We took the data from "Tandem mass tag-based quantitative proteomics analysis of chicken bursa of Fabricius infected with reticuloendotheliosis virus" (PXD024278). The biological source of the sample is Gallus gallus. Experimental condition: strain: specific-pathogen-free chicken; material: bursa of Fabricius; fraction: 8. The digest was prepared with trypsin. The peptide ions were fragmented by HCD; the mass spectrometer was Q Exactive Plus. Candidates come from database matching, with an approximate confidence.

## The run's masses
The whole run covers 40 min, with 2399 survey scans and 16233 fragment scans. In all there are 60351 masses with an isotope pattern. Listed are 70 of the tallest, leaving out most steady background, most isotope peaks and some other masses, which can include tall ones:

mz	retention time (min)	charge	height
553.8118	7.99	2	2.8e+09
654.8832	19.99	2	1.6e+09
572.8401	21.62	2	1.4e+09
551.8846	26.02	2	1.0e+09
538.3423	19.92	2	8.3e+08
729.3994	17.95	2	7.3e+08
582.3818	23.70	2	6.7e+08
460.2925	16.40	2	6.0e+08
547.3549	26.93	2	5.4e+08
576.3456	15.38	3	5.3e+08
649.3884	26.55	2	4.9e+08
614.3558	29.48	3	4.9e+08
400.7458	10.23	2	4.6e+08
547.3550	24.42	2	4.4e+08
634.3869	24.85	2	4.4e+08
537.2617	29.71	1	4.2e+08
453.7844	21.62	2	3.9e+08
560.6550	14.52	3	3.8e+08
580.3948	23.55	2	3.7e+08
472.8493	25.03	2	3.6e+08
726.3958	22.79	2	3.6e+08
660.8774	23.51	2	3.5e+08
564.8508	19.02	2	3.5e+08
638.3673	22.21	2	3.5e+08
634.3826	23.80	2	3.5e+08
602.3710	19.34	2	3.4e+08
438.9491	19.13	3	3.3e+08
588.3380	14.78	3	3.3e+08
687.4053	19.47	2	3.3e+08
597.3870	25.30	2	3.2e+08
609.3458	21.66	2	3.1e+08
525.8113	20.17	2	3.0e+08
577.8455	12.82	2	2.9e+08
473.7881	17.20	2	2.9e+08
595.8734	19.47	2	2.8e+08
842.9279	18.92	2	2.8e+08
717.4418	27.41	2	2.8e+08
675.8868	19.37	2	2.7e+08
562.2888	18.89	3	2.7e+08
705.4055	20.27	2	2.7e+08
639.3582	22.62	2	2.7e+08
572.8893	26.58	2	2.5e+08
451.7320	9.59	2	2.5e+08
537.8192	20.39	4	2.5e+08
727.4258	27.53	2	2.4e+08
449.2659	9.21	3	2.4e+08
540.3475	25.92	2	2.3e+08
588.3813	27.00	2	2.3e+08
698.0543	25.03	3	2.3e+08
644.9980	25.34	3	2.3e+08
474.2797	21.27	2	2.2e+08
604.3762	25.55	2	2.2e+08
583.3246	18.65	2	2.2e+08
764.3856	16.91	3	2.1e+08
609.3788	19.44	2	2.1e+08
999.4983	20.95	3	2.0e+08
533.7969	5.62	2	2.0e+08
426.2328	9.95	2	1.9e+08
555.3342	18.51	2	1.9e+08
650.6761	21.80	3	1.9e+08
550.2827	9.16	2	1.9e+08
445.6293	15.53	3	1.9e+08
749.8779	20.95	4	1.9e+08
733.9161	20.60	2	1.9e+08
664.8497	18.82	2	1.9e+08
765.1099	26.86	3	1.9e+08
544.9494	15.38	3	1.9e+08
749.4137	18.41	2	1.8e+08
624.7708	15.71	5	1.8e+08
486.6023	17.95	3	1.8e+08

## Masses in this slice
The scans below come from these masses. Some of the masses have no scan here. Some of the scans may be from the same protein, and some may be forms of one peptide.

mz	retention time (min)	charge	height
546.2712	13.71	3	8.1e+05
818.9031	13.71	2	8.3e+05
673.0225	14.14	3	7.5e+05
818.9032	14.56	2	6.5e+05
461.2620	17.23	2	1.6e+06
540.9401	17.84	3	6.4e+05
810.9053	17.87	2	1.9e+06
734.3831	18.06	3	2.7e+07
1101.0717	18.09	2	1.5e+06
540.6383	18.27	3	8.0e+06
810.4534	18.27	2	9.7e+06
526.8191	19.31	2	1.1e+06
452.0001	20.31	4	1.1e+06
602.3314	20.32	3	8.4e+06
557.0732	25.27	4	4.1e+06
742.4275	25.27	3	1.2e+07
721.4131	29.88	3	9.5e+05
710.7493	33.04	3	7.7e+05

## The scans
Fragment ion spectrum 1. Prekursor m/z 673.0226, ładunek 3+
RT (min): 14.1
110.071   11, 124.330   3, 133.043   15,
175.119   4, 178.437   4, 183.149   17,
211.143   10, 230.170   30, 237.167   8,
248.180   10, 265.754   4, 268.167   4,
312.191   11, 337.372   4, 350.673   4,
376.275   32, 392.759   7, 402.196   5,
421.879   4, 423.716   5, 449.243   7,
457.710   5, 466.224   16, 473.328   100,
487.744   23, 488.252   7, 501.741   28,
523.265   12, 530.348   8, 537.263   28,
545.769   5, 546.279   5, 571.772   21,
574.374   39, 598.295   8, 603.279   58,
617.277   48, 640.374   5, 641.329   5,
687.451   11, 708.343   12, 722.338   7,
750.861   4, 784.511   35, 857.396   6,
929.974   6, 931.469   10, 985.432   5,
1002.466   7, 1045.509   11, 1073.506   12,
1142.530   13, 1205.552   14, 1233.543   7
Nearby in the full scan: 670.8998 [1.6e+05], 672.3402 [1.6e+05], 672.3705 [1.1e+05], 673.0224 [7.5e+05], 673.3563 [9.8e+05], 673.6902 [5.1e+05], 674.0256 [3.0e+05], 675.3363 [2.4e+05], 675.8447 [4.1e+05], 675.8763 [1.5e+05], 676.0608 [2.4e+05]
Labelled peaks:
376.275 y1
473.328 y2
237.167 y2++
574.374 y3
687.451 y4
784.511 y5
392.759 y5++
402.196 b4++
466.224 b6++
1002.466 b7
501.741 b7++
1073.506 b8
537.263 b8++
1233.543 b9
617.277 b9++
722.338 b11++
857.396 b5-NH3
457.710 b6-NH3++
1205.552 a9
183.149 internal PI-CO
211.143 internal PI
312.191 internal PIT
133.043 immonium C(cam)
230.170 intact tag
Assignment: (+229.16)-RC(+57.02)C(+57.02)PAGAAC(+57.02)PITPK(+229.16) (0.99)
From: inositol-3-phosphate synthase (ISYNA1, A0A8V1A7J6)

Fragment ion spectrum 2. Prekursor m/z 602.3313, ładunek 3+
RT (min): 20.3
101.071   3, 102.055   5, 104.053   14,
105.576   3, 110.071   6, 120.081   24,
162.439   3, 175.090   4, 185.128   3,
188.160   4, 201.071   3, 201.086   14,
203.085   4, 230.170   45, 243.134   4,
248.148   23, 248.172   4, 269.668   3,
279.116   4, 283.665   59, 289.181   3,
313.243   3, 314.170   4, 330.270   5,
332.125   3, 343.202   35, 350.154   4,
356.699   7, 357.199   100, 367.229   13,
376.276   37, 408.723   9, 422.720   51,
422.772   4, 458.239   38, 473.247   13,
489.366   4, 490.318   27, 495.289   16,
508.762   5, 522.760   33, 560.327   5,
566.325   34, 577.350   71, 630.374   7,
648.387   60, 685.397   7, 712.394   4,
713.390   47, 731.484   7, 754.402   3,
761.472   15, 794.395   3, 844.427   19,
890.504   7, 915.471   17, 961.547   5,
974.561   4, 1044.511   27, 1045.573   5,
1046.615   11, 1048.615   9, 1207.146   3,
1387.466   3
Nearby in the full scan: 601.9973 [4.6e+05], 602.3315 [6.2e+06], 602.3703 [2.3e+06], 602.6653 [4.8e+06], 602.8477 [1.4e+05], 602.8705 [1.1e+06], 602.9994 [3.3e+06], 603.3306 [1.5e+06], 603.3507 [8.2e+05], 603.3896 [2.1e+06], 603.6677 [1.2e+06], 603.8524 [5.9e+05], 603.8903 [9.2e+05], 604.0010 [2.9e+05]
Labelled peaks:
376.276 y1
490.318 y2
577.350 y3
289.181 y3++
648.387 y4
761.472 y5
961.547 y7
367.229 b1
495.289 b2
248.148 b2++
566.325 b3
283.665 b3++
713.390 b4
357.199 b4++
844.427 b5
422.720 b5++
915.471 b6
458.239 b6++
1044.511 b7
522.760 b7++
560.327 y3-NH3
630.374 y4-H2O
685.397 a4
175.090 internal MA-CO
185.128 internal LA
201.086 internal AE
203.085 internal MA
243.134 internal EL
279.116 internal FM
314.170 internal AEL
332.125 internal MAE
350.154 internal AFM
101.071 immonium Q
102.055 immonium E
104.053 immonium M
110.071 immonium H
120.081 immonium F
230.170 intact tag
Assignment: (+229.16)-HQAFMAELASNK(+229.16) (0.99)
From: Spectrin beta chain (SPTBN1, A0A1D5PJY1)

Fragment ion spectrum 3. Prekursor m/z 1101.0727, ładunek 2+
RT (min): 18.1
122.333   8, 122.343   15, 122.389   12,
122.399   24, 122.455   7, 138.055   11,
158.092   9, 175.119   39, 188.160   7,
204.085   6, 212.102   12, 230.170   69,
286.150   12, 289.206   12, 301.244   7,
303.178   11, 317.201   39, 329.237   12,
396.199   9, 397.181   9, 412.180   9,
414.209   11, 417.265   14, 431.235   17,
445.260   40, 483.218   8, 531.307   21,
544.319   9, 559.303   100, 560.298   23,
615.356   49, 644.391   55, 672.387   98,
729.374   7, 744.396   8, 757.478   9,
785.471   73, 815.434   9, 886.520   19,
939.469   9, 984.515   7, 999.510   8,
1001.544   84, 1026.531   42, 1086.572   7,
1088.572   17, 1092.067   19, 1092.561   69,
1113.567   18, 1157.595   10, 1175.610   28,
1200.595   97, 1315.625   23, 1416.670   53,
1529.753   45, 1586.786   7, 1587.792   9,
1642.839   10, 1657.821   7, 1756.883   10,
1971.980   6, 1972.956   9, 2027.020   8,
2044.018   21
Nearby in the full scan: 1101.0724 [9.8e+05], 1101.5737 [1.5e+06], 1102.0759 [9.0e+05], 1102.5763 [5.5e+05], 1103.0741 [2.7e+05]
Labelled peaks:
175.119 y1
303.178 y2
431.235 y3
544.319 y4
615.356 y5
744.396 y6
815.434 y7
1026.531 y9
1113.567 y10
1200.595 y11
1315.625 y12
1416.670 y13
1529.753 y14
1642.839 y15
1756.883 y16
317.201 b1
445.260 b2
559.303 b3
672.387 b4
785.471 b5
886.520 b6
1001.544 b7
1088.572 b8
1175.610 b9
1586.786 b13
1657.821 b14
2027.020 b17
158.092 y1-NH3
286.150 y2-NH3
414.209 y3-NH3
984.515 b7-NH3
1157.595 b9-H2O
289.206 a1
417.265 a2
531.307 a3
644.391 a4
757.478 a5
1092.067 parent-H2O++
1092.561 parent-NH3++
212.102 internal PN
412.180 internal PNAE
483.218 internal PNAEA
230.170 intact tag
1587.792 b13 isotope
Assignment: (+229.16)-SQNIITDSSPNAEAIQQR (0.99)
From: Spectrin beta chain (SPTBN1, A0A1D5PJY1)

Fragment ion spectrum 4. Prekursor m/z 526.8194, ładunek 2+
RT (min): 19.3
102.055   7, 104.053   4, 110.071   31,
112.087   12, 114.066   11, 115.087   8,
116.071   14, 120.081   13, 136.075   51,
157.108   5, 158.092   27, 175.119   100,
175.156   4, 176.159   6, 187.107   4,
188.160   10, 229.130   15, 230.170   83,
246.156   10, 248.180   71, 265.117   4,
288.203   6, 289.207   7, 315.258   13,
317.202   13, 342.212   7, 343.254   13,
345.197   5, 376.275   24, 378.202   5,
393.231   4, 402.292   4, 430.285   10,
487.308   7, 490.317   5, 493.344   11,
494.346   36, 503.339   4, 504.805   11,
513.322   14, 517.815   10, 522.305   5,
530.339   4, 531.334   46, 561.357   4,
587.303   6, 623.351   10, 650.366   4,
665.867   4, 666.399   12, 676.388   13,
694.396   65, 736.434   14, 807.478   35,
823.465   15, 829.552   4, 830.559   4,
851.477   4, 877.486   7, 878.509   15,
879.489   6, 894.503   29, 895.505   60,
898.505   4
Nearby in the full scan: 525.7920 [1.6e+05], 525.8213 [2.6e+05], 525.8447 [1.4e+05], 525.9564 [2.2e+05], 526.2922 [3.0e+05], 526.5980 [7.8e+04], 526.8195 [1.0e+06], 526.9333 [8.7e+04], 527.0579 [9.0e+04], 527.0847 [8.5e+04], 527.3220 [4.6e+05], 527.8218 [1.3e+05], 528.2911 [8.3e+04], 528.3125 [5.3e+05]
Labelled peaks:
175.119 y1
246.156 y2
522.305 y4
623.351 y5
736.434 y6
317.202 b1
430.285 b2
531.334 b3
694.396 b4
807.478 b5
878.509 b6
157.108 y1-H2O
158.092 y1-NH3
229.130 y2-NH3
342.212 y3-NH3
513.322 b3-H2O
676.388 b4-H2O
289.207 a1
402.292 a2
503.339 a3
666.399 a4
517.815 parent-H2O++
265.117 internal TY
378.202 internal LTY
112.087 immonium R-NH3
136.075 immonium Y
230.170 intact tag
Assignment: (+229.16)-SLTYLAR (0.99)
From: Protein-tyrosine sulfotransferase (TPST1, A0A8V1ALL4)

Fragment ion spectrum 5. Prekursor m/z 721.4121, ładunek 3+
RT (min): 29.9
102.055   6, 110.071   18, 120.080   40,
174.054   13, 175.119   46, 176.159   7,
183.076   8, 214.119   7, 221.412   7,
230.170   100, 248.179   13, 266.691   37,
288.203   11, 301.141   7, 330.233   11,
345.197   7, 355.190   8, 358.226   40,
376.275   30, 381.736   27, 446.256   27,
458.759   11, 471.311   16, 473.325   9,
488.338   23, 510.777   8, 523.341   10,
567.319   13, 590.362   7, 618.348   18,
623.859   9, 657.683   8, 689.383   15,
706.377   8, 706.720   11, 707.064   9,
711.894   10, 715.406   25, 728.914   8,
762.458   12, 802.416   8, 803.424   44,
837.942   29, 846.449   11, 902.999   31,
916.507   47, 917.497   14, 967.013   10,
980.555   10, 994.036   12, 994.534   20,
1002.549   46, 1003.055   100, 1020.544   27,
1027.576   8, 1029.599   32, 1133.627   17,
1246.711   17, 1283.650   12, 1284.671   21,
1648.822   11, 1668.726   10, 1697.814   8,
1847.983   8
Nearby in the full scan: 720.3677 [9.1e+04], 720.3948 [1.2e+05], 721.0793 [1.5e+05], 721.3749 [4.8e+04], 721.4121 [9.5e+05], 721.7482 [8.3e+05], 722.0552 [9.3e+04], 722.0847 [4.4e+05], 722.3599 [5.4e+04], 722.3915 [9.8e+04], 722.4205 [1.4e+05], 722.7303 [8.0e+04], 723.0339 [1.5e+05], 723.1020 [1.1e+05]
Labelled peaks:
175.119 y1
266.691 y2++
762.458 y4
381.736 y4++
446.256 y5++
1020.544 y6
510.777 y6++
1133.627 y7
567.319 y7++
1246.711 y8
623.859 y8++
846.449 y11++
902.999 y12++
358.226 b1
471.311 b2
689.383 b3
803.424 b4
916.507 b5
1029.599 b6
1002.549 y6-H2O
728.914 y10-NH3++
837.942 y11-NH3++
330.233 a1
715.406 parent-H2O+++
102.055 immonium E
230.170 intact tag
Assignment: (+229.16)-QLW(+31.99)NLLIEETEK(+229.16)R (0.90)
From: Spectrin beta chain (SPTBN1, A0A1D5PJY1)

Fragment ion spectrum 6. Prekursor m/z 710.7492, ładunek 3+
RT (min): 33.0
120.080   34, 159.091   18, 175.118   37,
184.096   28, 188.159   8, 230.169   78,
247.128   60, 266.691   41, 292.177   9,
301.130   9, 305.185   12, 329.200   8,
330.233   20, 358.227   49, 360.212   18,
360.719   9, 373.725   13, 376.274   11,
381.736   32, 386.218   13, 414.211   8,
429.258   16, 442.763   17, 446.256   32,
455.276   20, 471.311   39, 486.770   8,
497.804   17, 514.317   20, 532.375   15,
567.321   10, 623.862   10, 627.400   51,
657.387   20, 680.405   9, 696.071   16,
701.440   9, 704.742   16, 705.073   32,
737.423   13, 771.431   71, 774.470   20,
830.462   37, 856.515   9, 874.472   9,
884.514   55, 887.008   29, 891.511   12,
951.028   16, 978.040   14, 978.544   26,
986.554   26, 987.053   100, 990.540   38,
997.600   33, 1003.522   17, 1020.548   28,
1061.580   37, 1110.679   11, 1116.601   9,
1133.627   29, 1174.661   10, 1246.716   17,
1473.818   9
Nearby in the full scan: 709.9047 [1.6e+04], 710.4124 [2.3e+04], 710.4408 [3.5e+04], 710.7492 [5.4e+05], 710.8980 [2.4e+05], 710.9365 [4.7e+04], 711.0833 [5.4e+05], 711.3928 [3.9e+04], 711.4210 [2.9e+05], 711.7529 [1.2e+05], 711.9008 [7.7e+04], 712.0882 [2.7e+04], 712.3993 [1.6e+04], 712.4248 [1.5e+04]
Against scan 5, the neutral mass is about 31.99 Da lighter. Recurring here: scan 5's y2++, y4++, y5++, y6, y7, y7++, y8 and y8++. Moved by the same mass, divided by the ion's charge: scan 5's b3 to 657.387, b4 to 771.431, b5 to 884.514, b6 to 997.600, y11++ to 830.462.
Labelled peaks:
175.118 y1
532.375 y2
266.691 y2++
381.736 y4++
891.511 y5
446.256 y5++
1020.548 y6
1133.627 y7
567.321 y7++
1246.716 y8
623.862 y8++
680.405 y9++
737.423 y10++
830.462 y11++
887.008 y12++
358.227 b1
471.311 b2
657.387 b3
771.431 b4
884.514 b5
997.600 b6
1110.679 b7
874.472 y5-NH3
1003.522 y6-NH3
1116.601 y7-NH3
330.233 a1
856.515 a5
704.742 parent-H2O+++
705.073 parent-NH3+++
301.130 internal WN
414.211 internal LWN
159.091 immonium W
230.169 intact tag
Assignment: (+229.16)-QLWNLLIEETEK(+229.16)R (0.99)
From: Spectrin beta chain (SPTBN1, A0A1D5PJY1)

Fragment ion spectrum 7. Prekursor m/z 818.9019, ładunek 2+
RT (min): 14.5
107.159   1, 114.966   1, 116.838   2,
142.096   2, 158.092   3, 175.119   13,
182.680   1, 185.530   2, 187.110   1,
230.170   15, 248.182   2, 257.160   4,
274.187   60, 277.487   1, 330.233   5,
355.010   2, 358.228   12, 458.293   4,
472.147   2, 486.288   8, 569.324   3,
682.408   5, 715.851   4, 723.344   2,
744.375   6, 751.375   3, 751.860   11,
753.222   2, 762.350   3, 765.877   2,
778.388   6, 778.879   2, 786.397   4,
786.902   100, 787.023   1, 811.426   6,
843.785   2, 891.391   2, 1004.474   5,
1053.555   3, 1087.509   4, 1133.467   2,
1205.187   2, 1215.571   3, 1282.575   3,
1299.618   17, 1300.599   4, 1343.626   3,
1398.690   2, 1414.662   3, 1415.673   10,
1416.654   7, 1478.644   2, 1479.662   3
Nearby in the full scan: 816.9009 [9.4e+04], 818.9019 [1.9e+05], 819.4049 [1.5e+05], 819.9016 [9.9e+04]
Labelled peaks:
175.119 y1
274.187 y2
762.350 y6
891.391 y7
1004.474 y8
358.228 b1
486.288 b2
158.092 y1-NH3
257.160 y2-NH3
1215.571 y10-CH4SO
569.324 b3-CH4SO
682.408 b4-CH4SO
1053.555 b7-CH4SO
1299.618 b9-CH4SO
1398.690 b10-CH4SO
330.233 a1
458.293 a2
786.902 parent-CH4SO++
230.170 intact tag
Assignment: (+229.16)-QQM(+15.99)LENQMDVR (0.99)
From: Spectrin beta chain (SPTBN1, A0A1D5PJY1)

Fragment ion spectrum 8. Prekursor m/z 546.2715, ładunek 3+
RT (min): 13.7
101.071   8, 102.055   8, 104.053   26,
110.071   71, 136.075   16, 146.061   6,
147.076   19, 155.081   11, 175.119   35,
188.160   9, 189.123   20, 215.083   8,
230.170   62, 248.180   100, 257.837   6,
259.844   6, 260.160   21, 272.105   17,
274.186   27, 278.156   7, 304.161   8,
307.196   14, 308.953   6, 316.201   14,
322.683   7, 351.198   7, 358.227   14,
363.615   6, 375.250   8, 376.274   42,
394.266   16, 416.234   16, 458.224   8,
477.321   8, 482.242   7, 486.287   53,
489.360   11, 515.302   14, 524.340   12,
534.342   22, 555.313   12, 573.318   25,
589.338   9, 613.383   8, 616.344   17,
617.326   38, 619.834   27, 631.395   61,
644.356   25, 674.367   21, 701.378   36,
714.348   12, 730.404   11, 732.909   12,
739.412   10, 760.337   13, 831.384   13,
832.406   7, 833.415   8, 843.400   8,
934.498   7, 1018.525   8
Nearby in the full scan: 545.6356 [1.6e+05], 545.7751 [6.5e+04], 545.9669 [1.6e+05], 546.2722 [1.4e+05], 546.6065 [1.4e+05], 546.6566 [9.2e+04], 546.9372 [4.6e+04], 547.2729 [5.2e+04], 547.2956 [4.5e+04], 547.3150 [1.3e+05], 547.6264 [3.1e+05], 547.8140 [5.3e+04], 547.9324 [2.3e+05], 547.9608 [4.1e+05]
Same neutral mass as scan 7, in a different charge state. A modification may sit on another residue here, which would move the fragments between the two sites. The peaks in common include that scan's b1, b2, y1 and y2.
Labelled peaks:
175.119 y1
274.186 y2
358.227 b1
486.287 b2
617.326 b3
730.404 b4
714.348 y6-CH4SO
760.337 y6-H2O
589.338 a3
101.071 immonium Q
102.055 immonium E
104.053 immonium M
230.170 intact tag
Assignment: (+229.16)-QQMLENQM(+15.99)DVR (0.98)
From: Spectrin beta chain (SPTBN1, A0A1D5PJY1)

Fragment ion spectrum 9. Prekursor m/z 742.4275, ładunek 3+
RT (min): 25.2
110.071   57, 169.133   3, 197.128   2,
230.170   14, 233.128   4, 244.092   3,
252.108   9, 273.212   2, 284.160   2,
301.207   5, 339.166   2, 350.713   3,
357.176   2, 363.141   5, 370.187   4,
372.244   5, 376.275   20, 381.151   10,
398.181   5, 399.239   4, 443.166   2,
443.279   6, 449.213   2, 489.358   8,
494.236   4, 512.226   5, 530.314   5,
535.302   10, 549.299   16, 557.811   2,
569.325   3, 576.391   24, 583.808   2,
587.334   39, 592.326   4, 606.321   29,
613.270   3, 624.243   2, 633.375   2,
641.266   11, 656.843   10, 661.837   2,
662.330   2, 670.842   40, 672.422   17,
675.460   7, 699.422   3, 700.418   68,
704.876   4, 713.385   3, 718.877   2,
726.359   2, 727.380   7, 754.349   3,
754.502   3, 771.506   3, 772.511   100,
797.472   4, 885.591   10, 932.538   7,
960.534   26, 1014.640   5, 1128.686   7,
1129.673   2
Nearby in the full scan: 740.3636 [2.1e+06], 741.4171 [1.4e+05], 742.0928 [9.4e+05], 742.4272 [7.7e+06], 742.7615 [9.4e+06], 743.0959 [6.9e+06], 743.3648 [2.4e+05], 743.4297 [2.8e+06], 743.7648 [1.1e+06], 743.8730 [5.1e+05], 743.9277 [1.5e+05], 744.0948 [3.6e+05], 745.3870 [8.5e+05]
Labelled peaks:
376.275 y1
489.358 y2
576.391 y3
675.460 y4
772.511 y5
885.591 y6
1014.640 y7
1128.686 y8
633.375 y9++
301.207 b1
372.244 b2
443.279 b3
530.314 b4
587.334 b5
700.418 b6
797.472 b7
960.534 b8
549.299 b9++
606.321 b10++
670.842 b11++
727.380 b12++
754.502 y5-H2O
569.325 b5-H2O
661.837 b11-H2O++
662.330 b11-NH3++
718.877 b12-NH3++
273.212 a1
672.422 a6
932.538 a8
169.133 internal PV-CO
197.128 internal PV
244.092 internal NE
252.108 internal HN
284.160 internal PVS
339.166 internal NEI-H2O
357.176 internal NEI
363.141 internal HNE-H2O
381.151 internal HNE
398.181 internal PYH
494.236 internal HNEI
512.226 internal PYHN
641.266 internal PYHNE
754.349 internal PYHNEI
110.071 immonium H
230.170 intact tag
Assignment: (+229.16)-AAASGIPYHNEIPVSLK(+229.16) (0.99)
From: Spectrin beta chain (SPTBN1, A0A1D5PJY1)

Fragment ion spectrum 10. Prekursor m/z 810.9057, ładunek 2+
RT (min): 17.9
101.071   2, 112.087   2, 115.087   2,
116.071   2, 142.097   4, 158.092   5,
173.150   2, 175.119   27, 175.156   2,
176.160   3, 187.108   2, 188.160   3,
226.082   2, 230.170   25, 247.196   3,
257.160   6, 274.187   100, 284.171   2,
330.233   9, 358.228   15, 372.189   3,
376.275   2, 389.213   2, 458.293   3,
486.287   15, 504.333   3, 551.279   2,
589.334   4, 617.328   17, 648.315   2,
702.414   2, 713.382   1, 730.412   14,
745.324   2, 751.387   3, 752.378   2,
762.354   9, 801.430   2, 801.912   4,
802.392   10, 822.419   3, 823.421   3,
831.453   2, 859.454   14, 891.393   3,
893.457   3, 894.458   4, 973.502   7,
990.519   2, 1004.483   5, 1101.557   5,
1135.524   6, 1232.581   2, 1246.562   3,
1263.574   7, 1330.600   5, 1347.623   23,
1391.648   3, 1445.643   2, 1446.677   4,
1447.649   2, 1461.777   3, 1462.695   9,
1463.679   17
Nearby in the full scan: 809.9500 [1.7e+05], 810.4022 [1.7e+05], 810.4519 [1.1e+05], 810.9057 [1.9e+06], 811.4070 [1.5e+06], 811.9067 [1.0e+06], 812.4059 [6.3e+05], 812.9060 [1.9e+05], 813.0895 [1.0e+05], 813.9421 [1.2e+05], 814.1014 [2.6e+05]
Compared with scan 7, the neutral mass is about 15.99 Da lighter. The peaks in common include that scan's b1, b2, y1, y2, y6, y7 and y8.
Labelled peaks:
175.119 y1
274.187 y2
389.213 y3
648.315 y5
762.354 y6
891.393 y7
1004.483 y8
1135.524 y9
1263.574 y10
358.228 b1
486.287 b2
617.328 b3
730.412 b4
859.454 b5
973.502 b6
1101.557 b7
1347.623 b9
158.092 y1-NH3
257.160 y2-NH3
372.189 y3-NH3
745.324 y6-NH3
1246.562 y10-NH3
713.382 b4-NH3
1330.600 b9-NH3
330.233 a1
458.293 a2
589.334 a3
702.414 a4
831.453 a5
802.392 parent-NH3++
101.071 immonium Q
112.087 immonium R-NH3
230.170 intact tag
Assignment: (+229.16)-QQMLENQMDVR (0.99)
From: Spectrin beta chain (SPTBN1, A0A1D5PJY1)

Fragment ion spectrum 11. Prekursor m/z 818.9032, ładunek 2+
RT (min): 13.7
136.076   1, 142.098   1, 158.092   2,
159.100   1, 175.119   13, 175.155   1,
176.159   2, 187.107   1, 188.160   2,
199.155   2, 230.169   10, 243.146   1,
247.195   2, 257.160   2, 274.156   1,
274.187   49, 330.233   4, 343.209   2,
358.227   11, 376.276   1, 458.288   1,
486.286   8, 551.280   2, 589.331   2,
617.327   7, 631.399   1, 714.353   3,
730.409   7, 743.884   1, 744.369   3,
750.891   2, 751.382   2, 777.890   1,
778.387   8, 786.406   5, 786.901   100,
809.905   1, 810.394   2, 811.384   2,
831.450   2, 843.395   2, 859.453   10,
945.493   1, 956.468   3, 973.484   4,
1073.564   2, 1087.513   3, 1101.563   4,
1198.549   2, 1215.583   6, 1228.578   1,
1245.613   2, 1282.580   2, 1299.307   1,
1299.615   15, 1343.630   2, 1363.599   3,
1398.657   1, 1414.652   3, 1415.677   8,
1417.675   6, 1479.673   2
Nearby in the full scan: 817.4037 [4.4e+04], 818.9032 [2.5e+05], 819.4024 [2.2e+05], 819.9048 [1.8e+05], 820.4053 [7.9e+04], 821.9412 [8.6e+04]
The same neutral mass as scan 8, at another charge and at about the same time. Shared peaks include scan 8's b1, b2, b3, b4, y1 and y2.
Labelled peaks:
175.119 y1
274.187 y2
358.227 b1
486.286 b2
617.327 b3
730.409 b4
859.453 b5
1101.563 b7
158.092 y1-NH3
257.160 y2-NH3
714.353 y6-CH4SO
843.395 y7-CH4SO
1087.513 y9-CH4SO
1215.583 y10-CH4SO
956.468 b6-NH3
1299.615 b9-CH4SO
330.233 a1
458.288 a2
589.331 a3
1073.564 a7
786.901 parent-CH4SO++
810.394 parent-NH3++
230.169 intact tag
Assignment: (+229.16)-QQMLENQM(+15.99)DVR (0.99)
From: Spectrin beta chain (SPTBN1, A0A1D5PJY1)

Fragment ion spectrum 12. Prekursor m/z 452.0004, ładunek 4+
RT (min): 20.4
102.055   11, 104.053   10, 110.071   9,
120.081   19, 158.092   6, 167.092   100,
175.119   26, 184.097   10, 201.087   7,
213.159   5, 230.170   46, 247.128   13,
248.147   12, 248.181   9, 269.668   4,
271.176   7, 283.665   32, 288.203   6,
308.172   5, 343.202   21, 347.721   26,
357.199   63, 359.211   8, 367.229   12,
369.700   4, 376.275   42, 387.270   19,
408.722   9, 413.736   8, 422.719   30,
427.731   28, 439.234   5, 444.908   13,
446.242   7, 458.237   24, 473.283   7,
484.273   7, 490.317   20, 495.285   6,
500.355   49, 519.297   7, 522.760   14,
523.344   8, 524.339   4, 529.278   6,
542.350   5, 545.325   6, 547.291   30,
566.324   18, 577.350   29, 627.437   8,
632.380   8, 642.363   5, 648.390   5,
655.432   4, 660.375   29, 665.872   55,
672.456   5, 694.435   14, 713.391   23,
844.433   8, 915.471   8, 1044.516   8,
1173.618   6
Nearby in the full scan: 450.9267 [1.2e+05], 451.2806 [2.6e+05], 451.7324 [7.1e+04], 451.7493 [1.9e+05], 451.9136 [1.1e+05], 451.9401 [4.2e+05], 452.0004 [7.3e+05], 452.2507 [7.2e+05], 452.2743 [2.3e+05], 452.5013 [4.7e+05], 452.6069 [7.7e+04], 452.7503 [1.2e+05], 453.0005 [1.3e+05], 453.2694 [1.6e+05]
The same neutral mass as scan 2, at another charge and at about the same time. Shared peaks include that scan's b6, b6++, b7, b7++, y1, y2, y3 and y4.
Labelled peaks:
376.275 y1
490.317 y2
577.350 y3
648.390 y4
367.229 b1
495.285 b2
248.147 b2++
566.324 b3
283.665 b3++
713.391 b4
357.199 b4++
844.433 b5
422.719 b5++
915.471 b6
458.237 b6++
1044.516 b7
522.760 b7++
102.055 immonium E
104.053 immonium M
110.071 immonium H
120.081 immonium F
230.170 intact tag
Assignment: (+229.16)-HQAFMAELASNK(+229.16) (0.99)
From: Spectrin beta chain (SPTBN1, A0A1D5PJY1)

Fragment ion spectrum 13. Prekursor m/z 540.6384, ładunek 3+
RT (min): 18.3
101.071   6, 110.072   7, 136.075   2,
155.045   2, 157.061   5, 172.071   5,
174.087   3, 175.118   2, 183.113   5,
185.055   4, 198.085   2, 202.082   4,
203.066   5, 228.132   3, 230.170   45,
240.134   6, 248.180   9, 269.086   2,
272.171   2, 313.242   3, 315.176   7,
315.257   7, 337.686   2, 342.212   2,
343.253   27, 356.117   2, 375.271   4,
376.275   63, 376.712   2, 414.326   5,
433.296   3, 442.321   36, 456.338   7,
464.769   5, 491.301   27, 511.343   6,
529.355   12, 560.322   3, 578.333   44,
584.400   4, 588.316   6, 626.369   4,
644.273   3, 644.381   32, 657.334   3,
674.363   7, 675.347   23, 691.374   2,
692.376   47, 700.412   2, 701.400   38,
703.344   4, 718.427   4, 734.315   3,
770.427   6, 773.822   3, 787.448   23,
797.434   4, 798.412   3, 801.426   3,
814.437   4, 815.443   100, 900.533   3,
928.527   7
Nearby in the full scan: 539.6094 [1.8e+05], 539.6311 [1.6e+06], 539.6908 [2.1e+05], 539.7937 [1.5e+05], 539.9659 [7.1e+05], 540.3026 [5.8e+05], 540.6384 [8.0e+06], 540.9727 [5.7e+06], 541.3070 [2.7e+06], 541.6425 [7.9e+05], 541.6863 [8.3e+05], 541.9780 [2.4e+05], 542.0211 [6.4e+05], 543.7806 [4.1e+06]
Labelled peaks:
376.275 y1
491.301 y2
578.333 y3
692.376 y4
343.253 b1
442.321 b2
529.355 b3
644.381 b4
701.400 b5
815.443 b6
928.527 b7
560.322 y3-H2O
674.363 y4-H2O
675.347 y4-NH3
337.686 y4-H2O++
787.448 y5-H2O
511.343 b3-H2O
626.369 b4-H2O
797.434 b6-H2O
798.412 b6-NH3
315.257 a1
414.326 a2
900.533 a7
172.071 internal GN
174.087 internal NS-CO
185.055 internal SD-H2O
202.082 internal NS
203.066 internal SD
228.132 internal NI
230.170 intact tag
Assignment: (+229.16)-LVSDGNINSDK(+229.16) (0.99)
From: Spectrin beta chain (SPTBN1, A0A1D5PJY1)

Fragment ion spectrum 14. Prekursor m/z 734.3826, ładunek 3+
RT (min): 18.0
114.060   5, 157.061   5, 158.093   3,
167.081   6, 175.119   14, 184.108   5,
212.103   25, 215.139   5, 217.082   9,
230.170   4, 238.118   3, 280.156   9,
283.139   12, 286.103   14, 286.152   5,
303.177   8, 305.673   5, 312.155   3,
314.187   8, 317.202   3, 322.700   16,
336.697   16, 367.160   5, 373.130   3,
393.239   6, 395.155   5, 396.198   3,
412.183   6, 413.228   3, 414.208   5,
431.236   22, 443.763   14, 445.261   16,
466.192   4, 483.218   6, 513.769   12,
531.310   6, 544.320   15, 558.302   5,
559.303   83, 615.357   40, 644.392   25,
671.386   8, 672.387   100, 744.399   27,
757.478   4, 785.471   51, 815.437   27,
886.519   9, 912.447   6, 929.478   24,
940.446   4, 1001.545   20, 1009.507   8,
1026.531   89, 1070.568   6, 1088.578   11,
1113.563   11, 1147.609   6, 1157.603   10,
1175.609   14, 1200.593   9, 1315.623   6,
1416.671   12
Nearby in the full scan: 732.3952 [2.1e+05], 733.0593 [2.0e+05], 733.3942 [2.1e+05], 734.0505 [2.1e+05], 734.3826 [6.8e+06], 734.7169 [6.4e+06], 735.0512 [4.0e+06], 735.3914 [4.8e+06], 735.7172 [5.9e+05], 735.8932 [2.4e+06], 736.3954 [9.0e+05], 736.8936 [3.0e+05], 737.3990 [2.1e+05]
The same neutral mass as scan 3, at another charge and at about the same time. Recurring here: that scan's y5, y6, y7, y9, y10, y11, y12 and y13.
Labelled peaks:
175.119 y1
303.177 y2
431.236 y3
544.320 y4
615.357 y5
744.399 y6
815.437 y7
929.478 y8
1026.531 y9
513.769 y9++
1113.563 y10
1200.593 y11
1315.623 y12
1416.671 y13
317.202 b1
445.261 b2
559.303 b3
672.387 b4
785.471 b5
886.519 b6
1001.545 b7
1088.578 b8
1175.609 b9
158.093 y1-NH3
286.152 y2-NH3
413.228 y3-H2O
414.208 y3-NH3
912.447 y8-NH3
1009.507 y9-NH3
1070.568 b8-H2O
1157.603 b9-H2O
531.310 a3
644.392 a4
757.478 a5
1147.609 a9
184.108 internal PN-CO
212.103 internal PN
215.139 internal IT
217.082 internal TD
283.139 internal PNA
412.183 internal PNAE
483.218 internal PNAEA
230.170 intact tag
Assignment: (+229.16)-SQNIITDSSPNAEAIQQR (0.99)
From: Spectrin beta chain (SPTBN1, A0A1D5PJY1)

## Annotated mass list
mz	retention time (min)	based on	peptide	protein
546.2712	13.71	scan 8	(+229.16)-QQMLENQM(+15.99)DVR	SPTBN1
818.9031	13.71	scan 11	(+229.16)-QQMLENQM(+15.99)DVR	SPTBN1
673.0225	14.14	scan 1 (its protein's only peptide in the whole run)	(+229.16)-RC(+57.02)C(+57.02)PAGAAC(+57.02)PITPK(+229.16)	ISYNA1 (rests on one peptide)
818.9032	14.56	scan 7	(+229.16)-QQM(+15.99)LENQMDVR	SPTBN1
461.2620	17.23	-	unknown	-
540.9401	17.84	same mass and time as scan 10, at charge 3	(+229.16)-QQMLENQMDVR	SPTBN1
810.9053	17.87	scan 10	(+229.16)-QQMLENQMDVR	SPTBN1
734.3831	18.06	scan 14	(+229.16)-SQNIITDSSPNAEAIQQR	SPTBN1
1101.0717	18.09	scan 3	(+229.16)-SQNIITDSSPNAEAIQQR	SPTBN1
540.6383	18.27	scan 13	(+229.16)-LVSDGNINSDK(+229.16)	SPTBN1
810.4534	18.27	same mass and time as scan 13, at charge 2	(+229.16)-LVSDGNINSDK(+229.16)	SPTBN1
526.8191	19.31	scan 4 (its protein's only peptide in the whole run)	(+229.16)-SLTYLAR	TPST1 (rests on one peptide)
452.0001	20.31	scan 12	(+229.16)-HQAFMAELASNK(+229.16)	SPTBN1
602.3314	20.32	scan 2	(+229.16)-HQAFMAELASNK(+229.16)	SPTBN1
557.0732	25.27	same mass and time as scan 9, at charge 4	(+229.16)-AAASGIPYHNEIPVSLK(+229.16)	SPTBN1
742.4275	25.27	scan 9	(+229.16)-AAASGIPYHNEIPVSLK(+229.16)	SPTBN1
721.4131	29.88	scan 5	(+229.16)-QLW(+31.99)NLLIEETEK(+229.16)R	SPTBN1
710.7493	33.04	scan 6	(+229.16)-QLWNLLIEETEK(+229.16)R	SPTBN1

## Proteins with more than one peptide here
- Scans 2, 3, 5, 6, 7, 8, 9, 10, 11, 12, 13 and 14: 6 peptides of Spectrin beta chain (SPTBN1, A0A1D5PJY1). These scans cover residues 1235-1245, 1316-1327, 1422-1432, 1548-1565, 1571-1583 and 2241-2257 of its 2362 residues.